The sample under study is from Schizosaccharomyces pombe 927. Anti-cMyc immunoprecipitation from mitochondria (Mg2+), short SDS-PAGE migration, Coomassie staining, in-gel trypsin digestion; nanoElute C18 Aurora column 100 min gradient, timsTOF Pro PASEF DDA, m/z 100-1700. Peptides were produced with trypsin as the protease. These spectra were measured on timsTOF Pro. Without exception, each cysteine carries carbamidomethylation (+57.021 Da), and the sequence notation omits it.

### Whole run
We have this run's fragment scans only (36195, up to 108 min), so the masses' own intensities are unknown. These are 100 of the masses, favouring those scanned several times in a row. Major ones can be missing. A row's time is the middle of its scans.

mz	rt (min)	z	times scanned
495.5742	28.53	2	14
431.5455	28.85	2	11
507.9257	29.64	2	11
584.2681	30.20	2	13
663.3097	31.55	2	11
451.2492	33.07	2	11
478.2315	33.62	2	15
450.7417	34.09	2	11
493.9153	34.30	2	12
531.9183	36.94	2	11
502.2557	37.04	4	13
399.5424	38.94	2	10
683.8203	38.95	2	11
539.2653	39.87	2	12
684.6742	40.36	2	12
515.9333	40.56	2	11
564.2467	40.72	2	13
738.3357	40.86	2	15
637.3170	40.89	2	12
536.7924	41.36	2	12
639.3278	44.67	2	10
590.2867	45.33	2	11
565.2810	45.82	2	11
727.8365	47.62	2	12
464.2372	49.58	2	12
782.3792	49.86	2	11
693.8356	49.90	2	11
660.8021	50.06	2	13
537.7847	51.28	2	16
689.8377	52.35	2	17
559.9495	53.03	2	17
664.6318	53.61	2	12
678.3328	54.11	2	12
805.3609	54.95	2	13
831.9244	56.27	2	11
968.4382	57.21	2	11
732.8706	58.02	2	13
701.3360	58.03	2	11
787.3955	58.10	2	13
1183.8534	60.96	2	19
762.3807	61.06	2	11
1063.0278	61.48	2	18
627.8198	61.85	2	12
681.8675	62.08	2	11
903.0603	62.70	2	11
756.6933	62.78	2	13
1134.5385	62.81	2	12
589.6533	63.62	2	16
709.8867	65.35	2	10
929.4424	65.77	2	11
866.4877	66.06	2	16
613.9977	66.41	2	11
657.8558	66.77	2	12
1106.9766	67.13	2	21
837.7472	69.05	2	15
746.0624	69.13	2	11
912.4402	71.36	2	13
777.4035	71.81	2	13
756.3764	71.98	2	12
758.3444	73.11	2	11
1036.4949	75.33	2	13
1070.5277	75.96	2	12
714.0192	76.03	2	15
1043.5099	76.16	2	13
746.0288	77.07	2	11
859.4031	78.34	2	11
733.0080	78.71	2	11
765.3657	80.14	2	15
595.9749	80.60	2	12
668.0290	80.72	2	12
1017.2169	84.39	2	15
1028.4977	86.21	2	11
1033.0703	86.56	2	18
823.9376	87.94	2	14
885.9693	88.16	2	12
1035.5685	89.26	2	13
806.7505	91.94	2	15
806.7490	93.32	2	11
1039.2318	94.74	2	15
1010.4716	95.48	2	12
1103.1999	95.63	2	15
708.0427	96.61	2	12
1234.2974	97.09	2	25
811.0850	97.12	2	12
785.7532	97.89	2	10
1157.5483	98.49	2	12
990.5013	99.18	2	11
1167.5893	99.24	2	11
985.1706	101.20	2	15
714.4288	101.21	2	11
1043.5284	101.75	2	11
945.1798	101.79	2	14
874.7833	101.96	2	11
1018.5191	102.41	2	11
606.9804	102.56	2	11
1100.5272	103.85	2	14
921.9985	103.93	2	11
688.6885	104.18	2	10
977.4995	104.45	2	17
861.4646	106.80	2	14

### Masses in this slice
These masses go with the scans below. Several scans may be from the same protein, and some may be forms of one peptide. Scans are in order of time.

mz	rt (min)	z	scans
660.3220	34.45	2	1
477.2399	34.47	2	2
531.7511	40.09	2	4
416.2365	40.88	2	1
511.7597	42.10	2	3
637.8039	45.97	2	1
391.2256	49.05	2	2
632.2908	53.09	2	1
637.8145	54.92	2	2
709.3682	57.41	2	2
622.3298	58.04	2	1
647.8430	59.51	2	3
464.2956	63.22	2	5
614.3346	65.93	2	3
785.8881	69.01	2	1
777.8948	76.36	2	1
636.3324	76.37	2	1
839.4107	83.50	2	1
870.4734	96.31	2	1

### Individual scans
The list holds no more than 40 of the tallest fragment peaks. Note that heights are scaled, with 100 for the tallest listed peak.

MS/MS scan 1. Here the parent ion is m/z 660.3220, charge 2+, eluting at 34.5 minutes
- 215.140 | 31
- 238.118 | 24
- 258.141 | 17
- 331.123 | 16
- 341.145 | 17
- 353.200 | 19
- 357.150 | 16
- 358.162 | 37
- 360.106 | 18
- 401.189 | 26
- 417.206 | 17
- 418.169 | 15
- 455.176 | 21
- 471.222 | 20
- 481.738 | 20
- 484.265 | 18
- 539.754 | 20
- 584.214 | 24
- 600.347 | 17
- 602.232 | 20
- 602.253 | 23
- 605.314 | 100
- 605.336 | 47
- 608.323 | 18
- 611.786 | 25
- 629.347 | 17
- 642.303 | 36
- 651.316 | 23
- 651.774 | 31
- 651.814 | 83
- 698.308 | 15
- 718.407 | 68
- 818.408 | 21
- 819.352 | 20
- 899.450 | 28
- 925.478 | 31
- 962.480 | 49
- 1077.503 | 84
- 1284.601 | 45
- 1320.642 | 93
Best candidate: EIDDELNSKEK [90%]
Assignments:
- y5, 605.336
- y6, 718.407
- y8, 962.480
- y8^2, 481.738
- y9, 1077.503
- b3, 358.162
- b5, 602.232
- y2-H2O, 258.141
- b4-H2O, 455.176
- b5-H2O, 584.214
- a2, 215.140
- p-H2O^2, 651.316
- p-NH3^2, 651.814
- int. DDE, 360.106

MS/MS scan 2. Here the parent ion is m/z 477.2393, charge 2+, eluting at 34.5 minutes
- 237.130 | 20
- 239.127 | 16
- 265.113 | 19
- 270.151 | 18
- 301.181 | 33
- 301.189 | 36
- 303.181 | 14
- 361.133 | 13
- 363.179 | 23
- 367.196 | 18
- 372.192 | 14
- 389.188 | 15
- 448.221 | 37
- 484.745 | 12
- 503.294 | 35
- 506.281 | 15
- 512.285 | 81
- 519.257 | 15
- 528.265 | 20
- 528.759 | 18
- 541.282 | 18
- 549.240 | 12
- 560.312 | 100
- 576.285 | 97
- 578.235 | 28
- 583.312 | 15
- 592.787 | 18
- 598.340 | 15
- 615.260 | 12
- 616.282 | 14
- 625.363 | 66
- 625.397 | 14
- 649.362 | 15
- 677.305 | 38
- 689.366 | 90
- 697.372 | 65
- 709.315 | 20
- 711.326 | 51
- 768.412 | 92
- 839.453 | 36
Best candidate: TYIGAM[Oxidation]PGK [99%]
Assignments:
- y3, 301.189
- y4, 448.221
- y5, 519.257
- y6, 576.285
- y7, 689.366
- y6-CH4SO, 512.285
- y7-CH4SO, 625.363
- int. IGAM[Oxidation], 389.188
Further peaks fit a co-eluting peptide: TFESEAAHGTVQR/3 at m/z 478.23, with y4 503.294, y5 560.312, y6 697.372, y7 768.412, y8 839.453

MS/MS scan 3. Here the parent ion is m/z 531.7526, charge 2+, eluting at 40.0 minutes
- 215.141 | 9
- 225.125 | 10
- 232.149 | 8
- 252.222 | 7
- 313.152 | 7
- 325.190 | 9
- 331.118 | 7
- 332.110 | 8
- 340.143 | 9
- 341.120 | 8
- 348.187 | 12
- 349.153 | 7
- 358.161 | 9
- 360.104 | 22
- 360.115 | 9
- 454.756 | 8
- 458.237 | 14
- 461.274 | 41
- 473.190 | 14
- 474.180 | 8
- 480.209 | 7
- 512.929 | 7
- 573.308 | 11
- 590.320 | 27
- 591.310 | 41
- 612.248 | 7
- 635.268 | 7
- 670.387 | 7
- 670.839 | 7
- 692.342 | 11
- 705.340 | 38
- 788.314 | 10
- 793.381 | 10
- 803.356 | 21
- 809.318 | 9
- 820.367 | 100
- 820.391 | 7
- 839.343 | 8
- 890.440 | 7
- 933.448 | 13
Compared with scan 1, the neutral mass is about 257.14 Da lighter. Shared peaks include that scan's b3. Shifted by that mass: scan 1's y5 to 348.187 (y3 here), y6 to 461.274 (y4 here), y8 to 705.340 (y6 here), y9 to 820.367 (y7 here).
Best candidate: EIDDELNSK [99%]
Assignments:
- y3, 348.187
- y4, 461.274
- y5, 590.320
- y6, 705.340
- y7, 820.367
- y8, 933.448
- b3, 358.161
- b4, 473.190
- b2-H2O, 225.125
- a2, 215.141
- int. DDE, 360.104

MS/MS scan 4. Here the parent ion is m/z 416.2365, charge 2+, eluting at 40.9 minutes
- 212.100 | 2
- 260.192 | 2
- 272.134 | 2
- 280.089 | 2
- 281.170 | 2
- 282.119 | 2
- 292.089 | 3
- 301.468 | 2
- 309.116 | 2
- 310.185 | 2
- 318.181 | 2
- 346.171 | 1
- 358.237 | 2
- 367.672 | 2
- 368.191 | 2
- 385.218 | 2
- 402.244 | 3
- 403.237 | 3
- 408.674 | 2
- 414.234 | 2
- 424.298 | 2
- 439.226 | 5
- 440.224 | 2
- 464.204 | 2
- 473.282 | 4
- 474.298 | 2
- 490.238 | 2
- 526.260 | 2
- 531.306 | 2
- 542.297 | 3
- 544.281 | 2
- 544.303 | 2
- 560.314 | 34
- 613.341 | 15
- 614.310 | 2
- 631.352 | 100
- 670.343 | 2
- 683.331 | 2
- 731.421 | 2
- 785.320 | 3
Best candidate: SIASALNR [99%]
Assignments:
- y3, 402.244
- y4, 473.282
- y5, 560.314
- y6, 631.352
- y2-NH3, 272.134
- y3-NH3, 385.218
- y5-H2O, 542.297
- y6-H2O, 613.341

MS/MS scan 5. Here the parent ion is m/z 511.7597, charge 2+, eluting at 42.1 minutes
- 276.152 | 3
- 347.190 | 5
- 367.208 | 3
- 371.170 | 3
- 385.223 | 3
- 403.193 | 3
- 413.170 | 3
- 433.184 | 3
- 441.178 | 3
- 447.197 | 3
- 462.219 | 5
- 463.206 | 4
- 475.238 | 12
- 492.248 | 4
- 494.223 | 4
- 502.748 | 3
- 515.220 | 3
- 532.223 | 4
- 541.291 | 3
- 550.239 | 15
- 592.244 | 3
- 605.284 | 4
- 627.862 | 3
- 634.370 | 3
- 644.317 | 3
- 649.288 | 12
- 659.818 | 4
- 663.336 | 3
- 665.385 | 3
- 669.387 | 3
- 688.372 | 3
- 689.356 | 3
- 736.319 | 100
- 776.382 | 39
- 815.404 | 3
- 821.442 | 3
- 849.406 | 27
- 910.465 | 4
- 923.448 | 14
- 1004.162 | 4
Best candidate: VFSNIDAEK [99%]
Assignments:
- y2, 276.152
- y3, 347.190
- y4, 462.219
- y6, 689.356
- y7, 776.382
- y8, 923.448
- p-H2O^2, 502.748

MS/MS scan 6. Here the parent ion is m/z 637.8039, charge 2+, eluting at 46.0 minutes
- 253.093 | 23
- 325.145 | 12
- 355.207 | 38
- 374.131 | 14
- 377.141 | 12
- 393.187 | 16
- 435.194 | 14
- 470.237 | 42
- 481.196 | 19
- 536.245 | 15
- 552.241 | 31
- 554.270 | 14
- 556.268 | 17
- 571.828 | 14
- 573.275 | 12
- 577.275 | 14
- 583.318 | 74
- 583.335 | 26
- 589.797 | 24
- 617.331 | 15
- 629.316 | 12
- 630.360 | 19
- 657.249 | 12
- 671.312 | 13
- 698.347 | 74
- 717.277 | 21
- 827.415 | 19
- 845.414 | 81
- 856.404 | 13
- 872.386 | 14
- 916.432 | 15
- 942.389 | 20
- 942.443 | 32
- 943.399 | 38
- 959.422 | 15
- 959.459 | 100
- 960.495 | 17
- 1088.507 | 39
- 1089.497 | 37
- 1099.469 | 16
Best candidate: SVENFDLDHAK [99%]
Assignments:
- y3, 355.207
- y4, 470.237
- y5, 583.318
- y6, 698.347
- y7, 845.414
- y8, 959.459
- y9, 1088.507
- y7-H2O, 827.415
- y8-NH3, 942.443
- y9-NH3^2, 536.245
- int. DH, 253.093

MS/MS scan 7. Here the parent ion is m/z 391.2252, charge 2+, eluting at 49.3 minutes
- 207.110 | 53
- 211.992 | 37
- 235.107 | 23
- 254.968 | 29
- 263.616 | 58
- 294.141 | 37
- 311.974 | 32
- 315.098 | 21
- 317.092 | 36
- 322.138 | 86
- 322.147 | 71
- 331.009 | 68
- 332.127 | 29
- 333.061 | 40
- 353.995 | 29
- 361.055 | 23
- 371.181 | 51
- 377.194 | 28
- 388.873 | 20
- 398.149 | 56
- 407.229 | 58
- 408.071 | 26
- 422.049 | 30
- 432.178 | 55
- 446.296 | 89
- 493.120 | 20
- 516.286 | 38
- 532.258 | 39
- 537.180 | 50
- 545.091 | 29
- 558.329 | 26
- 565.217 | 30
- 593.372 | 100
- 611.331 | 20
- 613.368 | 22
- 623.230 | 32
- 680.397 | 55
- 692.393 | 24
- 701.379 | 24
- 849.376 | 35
Best candidate: TSFSIVK [70%]
Assignments:
- y4, 446.296
- y5, 593.372
- y6, 680.397

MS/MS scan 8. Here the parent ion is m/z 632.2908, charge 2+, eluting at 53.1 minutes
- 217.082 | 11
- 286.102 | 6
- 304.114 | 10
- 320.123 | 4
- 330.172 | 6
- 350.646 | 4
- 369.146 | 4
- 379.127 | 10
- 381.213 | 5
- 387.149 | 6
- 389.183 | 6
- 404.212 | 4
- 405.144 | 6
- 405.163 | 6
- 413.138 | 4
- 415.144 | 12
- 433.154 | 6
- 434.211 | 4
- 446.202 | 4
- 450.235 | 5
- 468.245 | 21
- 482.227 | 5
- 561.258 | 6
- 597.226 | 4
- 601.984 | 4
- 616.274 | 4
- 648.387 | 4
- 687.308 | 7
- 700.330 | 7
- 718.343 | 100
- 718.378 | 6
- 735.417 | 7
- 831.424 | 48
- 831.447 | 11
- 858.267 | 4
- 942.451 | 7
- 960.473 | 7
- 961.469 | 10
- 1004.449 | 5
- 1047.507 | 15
Best candidate: ESSEISYSFSK [99%]
Assignments:
- y3, 381.213
- y4, 468.245
- y6, 718.343
- y7, 831.424
- y8, 960.473
- y9, 1047.507
- b2, 217.082
- b3, 304.114
- b4, 433.154
- y4-H2O, 450.235
- y6-H2O, 700.330
- y8-H2O, 942.451
- b3-H2O, 286.102
- b4-H2O, 415.144
- a4, 405.163

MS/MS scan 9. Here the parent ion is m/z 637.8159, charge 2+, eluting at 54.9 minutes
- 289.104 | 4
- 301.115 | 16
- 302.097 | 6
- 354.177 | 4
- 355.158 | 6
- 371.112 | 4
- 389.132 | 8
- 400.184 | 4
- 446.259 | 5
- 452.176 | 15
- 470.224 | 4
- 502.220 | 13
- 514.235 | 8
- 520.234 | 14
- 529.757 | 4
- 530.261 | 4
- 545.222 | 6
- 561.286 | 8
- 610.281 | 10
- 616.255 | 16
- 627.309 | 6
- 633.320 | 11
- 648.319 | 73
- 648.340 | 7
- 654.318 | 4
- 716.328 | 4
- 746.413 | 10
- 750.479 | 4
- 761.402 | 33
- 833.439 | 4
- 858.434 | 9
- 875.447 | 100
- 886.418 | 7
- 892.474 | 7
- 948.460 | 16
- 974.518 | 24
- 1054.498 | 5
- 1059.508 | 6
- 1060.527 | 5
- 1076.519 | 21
Best candidate: DANVNISDDAIK [99%]
Assignments:
- y4, 446.259
- y5, 561.286
- y6, 648.319
- y7, 761.402
- y8, 875.447
- y9, 974.518
- b3, 301.115
- b4, 400.184
- b5, 514.235
- b6, 627.309
- y8-NH3, 858.434
- b6-NH3, 610.281
- int. DDA, 302.097
- int. SDDA, 389.132

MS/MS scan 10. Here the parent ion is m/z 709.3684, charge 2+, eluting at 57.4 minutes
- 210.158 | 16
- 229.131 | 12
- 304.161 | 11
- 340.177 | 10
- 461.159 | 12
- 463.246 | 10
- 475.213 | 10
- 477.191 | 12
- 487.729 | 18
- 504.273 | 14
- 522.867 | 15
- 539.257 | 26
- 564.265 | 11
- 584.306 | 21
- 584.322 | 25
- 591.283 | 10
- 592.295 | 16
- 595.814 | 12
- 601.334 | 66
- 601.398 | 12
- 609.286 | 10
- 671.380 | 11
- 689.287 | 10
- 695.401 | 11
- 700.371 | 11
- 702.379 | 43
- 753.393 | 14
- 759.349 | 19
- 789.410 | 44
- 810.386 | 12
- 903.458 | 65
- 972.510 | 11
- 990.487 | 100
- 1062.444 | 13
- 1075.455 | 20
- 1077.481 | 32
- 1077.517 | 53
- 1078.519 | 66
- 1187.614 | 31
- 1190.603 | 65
Best candidate: NILSSNSTPSLER [99%]
Assignments:
- y2, 304.161
- y4, 504.273
- y5, 601.334
- y6, 702.379
- y7, 789.410
- y8, 903.458
- y9, 990.487
- y10, 1077.517
- y10^2, 539.257
- y11, 1190.603
- y11^2, 595.814
- y5-NH3, 584.306
- p-H2O^2, 700.371
- y10 iso1, 1078.519

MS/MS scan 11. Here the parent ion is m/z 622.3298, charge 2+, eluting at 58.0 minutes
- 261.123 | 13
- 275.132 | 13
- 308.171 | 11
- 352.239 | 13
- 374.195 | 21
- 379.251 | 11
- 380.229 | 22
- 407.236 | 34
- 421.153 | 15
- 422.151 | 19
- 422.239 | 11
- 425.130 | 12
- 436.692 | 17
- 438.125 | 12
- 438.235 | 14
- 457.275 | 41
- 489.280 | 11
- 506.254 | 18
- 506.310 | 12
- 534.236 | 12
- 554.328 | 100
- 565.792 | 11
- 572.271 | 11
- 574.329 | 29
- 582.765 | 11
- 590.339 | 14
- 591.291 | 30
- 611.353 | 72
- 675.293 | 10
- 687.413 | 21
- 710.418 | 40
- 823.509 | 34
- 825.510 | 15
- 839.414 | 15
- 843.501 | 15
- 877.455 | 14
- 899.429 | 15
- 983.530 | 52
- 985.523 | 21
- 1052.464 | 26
Best candidate: IM[Oxidation]CLVGPPGVGK [99%]
Assignments:
- y5, 457.275
- y6, 554.328
- y7, 611.353
- y8, 710.418
- y9, 823.509
- y10, 983.530
- y11^2, 565.792
- b2, 261.123
- b3, 421.153
- b4, 534.236
- b9-CH4SO, 877.455
Further peaks fit a co-eluting peptide: HGLVVYDDLSK/2 at m/z 623.33, with b3 308.171, b4 407.236, b5 506.310, y7 839.414

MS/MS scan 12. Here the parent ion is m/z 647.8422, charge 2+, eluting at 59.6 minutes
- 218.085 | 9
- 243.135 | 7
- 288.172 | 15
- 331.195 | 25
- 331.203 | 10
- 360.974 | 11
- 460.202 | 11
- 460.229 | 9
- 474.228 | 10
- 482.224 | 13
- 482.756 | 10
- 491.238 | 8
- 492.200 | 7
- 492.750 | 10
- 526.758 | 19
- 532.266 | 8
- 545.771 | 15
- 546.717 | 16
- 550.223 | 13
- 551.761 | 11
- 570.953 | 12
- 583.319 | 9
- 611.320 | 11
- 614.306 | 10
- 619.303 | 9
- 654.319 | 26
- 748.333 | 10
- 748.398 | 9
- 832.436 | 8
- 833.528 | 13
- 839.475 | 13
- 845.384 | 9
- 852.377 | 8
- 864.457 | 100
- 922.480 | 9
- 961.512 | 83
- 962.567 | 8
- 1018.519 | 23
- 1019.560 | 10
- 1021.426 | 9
Best candidate: YLGPPIYTSQR [90%]
Assignments:
- y5, 654.319
- y7, 864.457
- y8, 961.512
- y9, 1018.519
- y4-NH3, 474.228

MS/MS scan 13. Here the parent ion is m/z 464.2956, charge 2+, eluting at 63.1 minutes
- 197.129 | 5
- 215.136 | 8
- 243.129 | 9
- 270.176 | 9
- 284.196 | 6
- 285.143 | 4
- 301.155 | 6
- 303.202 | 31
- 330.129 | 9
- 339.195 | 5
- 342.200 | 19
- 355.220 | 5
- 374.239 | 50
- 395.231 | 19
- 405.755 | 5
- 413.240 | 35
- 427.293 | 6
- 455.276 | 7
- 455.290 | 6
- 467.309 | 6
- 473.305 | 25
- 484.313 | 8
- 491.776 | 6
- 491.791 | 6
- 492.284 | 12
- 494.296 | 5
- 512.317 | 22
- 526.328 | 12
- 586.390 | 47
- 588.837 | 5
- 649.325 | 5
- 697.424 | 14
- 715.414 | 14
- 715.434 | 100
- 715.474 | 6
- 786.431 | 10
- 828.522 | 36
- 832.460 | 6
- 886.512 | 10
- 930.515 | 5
Best candidate: VLELVAVGK [99%]
Assignments:
- y3, 303.202
- y4, 374.239
- y5, 473.305
- y6, 586.390
- y7, 715.434
- y8, 828.522
- b3, 342.200
- b4, 455.290
- y7-H2O, 697.424
- y8-H2O^2, 405.755
- a4, 427.293
- int. LVA, 284.196
- int. ELVA, 413.240

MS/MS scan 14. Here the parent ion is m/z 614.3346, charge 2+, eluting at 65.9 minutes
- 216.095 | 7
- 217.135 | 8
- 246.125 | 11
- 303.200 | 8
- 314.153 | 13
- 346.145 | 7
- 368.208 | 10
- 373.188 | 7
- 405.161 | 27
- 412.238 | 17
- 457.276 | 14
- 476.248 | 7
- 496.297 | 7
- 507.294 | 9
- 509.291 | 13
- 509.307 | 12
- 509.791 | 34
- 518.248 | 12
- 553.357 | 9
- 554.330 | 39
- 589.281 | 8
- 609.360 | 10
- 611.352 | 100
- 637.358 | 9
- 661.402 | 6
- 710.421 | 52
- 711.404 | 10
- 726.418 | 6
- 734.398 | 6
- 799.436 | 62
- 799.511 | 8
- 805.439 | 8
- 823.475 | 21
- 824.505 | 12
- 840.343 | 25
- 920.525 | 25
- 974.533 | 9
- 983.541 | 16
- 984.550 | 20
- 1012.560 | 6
Compared with scan 11, the neutral mass is about 15.99 Da lighter. Recurring here: that scan's y5, y6, y7, y8 and y10. Moved by the same mass: scan 11's b3 to 405.161, b4 to 518.248.
Best candidate: IMCLVGPPGVGK [99%]
Assignments:
- y3, 303.200
- y5, 457.276
- y6, 554.330
- y7, 611.352
- y8, 710.421
- y10, 983.541
- b3, 405.161
- b4, 518.248
- a2, 217.135
- int. CLV, 373.188

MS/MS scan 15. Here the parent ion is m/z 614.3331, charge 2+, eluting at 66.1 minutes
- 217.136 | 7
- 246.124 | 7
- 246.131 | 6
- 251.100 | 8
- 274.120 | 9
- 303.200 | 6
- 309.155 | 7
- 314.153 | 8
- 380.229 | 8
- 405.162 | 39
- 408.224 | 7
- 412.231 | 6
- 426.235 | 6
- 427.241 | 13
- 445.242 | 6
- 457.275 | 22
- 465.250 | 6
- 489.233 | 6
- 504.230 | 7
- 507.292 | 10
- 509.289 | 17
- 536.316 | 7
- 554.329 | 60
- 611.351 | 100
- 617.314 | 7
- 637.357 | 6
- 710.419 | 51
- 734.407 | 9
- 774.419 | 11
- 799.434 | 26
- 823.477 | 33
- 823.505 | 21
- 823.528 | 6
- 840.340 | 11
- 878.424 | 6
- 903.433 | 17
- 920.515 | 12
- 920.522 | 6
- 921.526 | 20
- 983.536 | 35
Same precursor as scan 14 and at about the same time. Recurring here: that scan's b3, y3, y5, y6, y7, y8 and y10.
Best candidate: IMCLVGPPGVGK [99%]
Assignments:
- y3, 303.200
- y5, 457.275
- y6, 554.329
- y7, 611.351
- y8, 710.419
- y9, 823.505
- y10, 983.536
- b3, 405.162
- b5, 617.314
- a2, 217.136
- int. CL, 274.120
- int. GPPG, 309.155
- int. PPGVG, 408.224
- int. MCLV, 504.230

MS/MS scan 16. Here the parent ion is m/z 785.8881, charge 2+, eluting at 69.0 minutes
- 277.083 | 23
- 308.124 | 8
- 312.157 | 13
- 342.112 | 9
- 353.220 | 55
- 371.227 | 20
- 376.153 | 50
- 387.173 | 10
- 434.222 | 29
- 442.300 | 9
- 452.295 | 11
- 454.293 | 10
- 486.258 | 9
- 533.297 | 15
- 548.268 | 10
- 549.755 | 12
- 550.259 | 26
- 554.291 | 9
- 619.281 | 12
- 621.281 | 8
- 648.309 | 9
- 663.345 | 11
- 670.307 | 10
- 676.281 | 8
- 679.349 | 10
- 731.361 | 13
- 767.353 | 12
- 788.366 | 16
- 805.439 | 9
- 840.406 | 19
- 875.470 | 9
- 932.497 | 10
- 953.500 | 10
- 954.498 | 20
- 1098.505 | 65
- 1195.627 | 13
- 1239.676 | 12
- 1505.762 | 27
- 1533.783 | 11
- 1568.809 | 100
Best candidate: M[Oxidation]EVIELSGYVSAEK [90%]
Assignments:
- y4, 434.222
- y5, 533.297
- y8, 840.406
- y9, 953.500
- y11, 1195.627
- b2, 277.083
- b3, 376.153
- b6, 731.361
- b3-CH4SO, 312.157
- int. SGY, 308.124

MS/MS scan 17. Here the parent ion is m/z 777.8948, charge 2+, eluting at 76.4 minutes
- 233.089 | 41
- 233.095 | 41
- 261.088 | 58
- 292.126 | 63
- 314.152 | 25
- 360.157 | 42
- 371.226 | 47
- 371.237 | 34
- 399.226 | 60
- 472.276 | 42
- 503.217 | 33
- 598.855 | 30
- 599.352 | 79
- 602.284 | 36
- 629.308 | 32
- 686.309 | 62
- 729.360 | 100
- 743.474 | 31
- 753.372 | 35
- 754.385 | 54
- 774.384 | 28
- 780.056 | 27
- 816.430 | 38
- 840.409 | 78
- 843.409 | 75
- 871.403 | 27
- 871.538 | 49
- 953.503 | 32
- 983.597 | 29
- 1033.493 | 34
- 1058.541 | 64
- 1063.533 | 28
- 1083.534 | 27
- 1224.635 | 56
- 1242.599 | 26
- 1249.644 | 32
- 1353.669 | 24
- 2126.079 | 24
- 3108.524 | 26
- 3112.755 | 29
Relative to scan 16, this peptide measures about 15.99 Da lighter. Shared peaks include scan 16's y8 and y9. Shifted by that mass: scan 16's b3 to 360.157.
Best candidate: MEVIELSGYVSAEK [90%]
Assignments:
- y7, 753.372
- y8, 840.409
- y9, 953.503
- b2, 261.088
- b3, 360.157
- b5, 602.284
- a2, 233.095

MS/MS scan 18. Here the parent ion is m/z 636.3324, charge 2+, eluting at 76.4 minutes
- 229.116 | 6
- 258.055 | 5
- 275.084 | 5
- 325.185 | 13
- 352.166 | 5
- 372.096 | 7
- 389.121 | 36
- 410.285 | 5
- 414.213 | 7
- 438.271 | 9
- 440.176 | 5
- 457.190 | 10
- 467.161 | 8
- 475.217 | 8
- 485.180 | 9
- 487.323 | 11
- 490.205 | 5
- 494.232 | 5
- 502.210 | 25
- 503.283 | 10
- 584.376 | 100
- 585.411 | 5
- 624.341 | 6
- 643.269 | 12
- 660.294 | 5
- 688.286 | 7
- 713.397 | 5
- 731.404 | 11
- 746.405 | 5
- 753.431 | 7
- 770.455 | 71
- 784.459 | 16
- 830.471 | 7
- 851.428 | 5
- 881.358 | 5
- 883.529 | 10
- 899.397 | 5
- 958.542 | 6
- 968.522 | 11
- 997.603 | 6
Best candidate: CNNLWPNLIK [99%]
Assignments:
- y4, 487.323
- y5, 584.376
- y6, 770.455
- y7, 883.529
- y8, 997.603
- b2, 275.084
- b3, 389.121
- b4, 502.210
- b5, 688.286
- b7, 899.397
- y6-NH3, 753.431
- b2-NH3, 258.055
- b3-NH3, 372.096
- b4-NH3, 485.180
- b7-H2O, 881.358
- a5, 660.294
- int. PNL, 325.185
- int. NLW, 414.213
- int. PNLI, 438.271

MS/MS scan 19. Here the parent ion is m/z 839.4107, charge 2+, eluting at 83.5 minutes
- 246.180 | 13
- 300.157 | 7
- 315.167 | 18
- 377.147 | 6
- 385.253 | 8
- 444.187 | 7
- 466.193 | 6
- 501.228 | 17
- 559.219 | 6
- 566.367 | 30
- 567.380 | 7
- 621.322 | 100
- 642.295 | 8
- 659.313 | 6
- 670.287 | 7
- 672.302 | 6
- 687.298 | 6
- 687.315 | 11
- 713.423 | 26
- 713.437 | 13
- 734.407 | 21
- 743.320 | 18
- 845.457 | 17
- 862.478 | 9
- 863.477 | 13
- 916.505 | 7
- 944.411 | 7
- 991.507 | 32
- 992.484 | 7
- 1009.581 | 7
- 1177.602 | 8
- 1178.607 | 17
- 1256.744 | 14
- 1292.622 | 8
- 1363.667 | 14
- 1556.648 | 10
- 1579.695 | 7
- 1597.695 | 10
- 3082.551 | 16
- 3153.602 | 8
Best candidate: SNLADWEQLPDYVK [99%]
Assignments:
- y2, 246.180
- y5, 621.322
- y6, 734.407
- y7, 862.478
- y8, 991.507
- y9, 1177.602
- y10, 1292.622
- y11, 1363.667
- b3, 315.167
- b5, 501.228
- b6, 687.315
- b8, 944.411
- y7-NH3, 845.457
- b6-NH3, 670.287
- a6, 659.313
- int. LAD, 300.157
- int. WEQ, 444.187
- int. DWEQ, 559.219

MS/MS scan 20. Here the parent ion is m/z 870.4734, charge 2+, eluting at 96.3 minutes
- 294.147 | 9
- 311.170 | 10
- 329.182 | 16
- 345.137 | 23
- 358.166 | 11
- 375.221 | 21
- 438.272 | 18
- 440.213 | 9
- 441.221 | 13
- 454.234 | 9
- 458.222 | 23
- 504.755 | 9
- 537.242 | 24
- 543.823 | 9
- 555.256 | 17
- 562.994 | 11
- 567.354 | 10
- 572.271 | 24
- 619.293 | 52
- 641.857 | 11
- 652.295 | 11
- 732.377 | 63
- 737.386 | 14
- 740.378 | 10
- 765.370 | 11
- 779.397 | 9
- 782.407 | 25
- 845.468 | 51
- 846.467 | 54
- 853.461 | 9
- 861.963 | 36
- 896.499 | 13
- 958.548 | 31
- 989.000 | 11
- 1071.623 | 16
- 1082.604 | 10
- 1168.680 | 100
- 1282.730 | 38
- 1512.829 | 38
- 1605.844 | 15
Best candidate: VQTENPLILIDEIDK [99%]
Assignments:
- y3, 375.221
- y5, 619.293
- y6, 732.377
- y7, 845.468
- y8, 958.548
- y9, 1071.623
- y10, 1168.680
- y11, 1282.730
- y11^2, 641.857
- y13, 1512.829
- b3, 329.182
- b4, 458.222
- b5, 572.271
- b7, 782.407
- b3-H2O, 311.170
- b4-H2O, 440.213
- b6-NH3, 652.295
- b7-NH3, 765.370
- p-NH3^2, 861.963
- int. NPLI, 438.272
- y7 iso1, 846.467

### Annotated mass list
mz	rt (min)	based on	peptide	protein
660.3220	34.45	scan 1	EIDDELNSKEK	pim1
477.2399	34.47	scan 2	TYIGAM[Oxidation]PGK	pim1
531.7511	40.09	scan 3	EIDDELNSK	pim1
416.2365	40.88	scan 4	SIASALNR	pim1
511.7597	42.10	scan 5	VFSNIDAEK	pim1
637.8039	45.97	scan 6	SVENFDLDHAK	pim1
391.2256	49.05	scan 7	TSFSIVK (uncertain)	pim1, if the peptide is right
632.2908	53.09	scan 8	ESSEISYSFSK	pim1
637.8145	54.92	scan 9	DANVNISDDAIK	pim1
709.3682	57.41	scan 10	NILSSNSTPSLER	pim1
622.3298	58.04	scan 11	IM[Oxidation]CLVGPPGVGK	pim1
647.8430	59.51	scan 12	YLGPPIYTSQR	pim1
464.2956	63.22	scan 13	VLELVAVGK	pim1
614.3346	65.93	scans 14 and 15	IMCLVGPPGVGK	pim1
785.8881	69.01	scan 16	M[Oxidation]EVIELSGYVSAEK	pim1
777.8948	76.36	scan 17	MEVIELSGYVSAEK	pim1
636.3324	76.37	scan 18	CNNLWPNLIK	pim1
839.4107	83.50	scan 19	SNLADWEQLPDYVK	pim1
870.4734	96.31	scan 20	VQTENPLILIDEIDK	pim1

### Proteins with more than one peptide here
- Scans 1, 2, 3, 4, 5, 6, 8, 9, 10, 11, 12, 13, 14, 15, 16, 17, 18, 19 and 20: 16 peptides of Lon protease homolog, mitochondrial (pim1, Q09769). These scans cover residues 529-539, 556-564, 573-584, 590-597, 619-627, 635-649, 708-721, 741-752, 785-795, 840-850, 881-893, 903-913, 1006-1019 and 1037-1055 of its 1067 residues. Scan 7 may belong here too.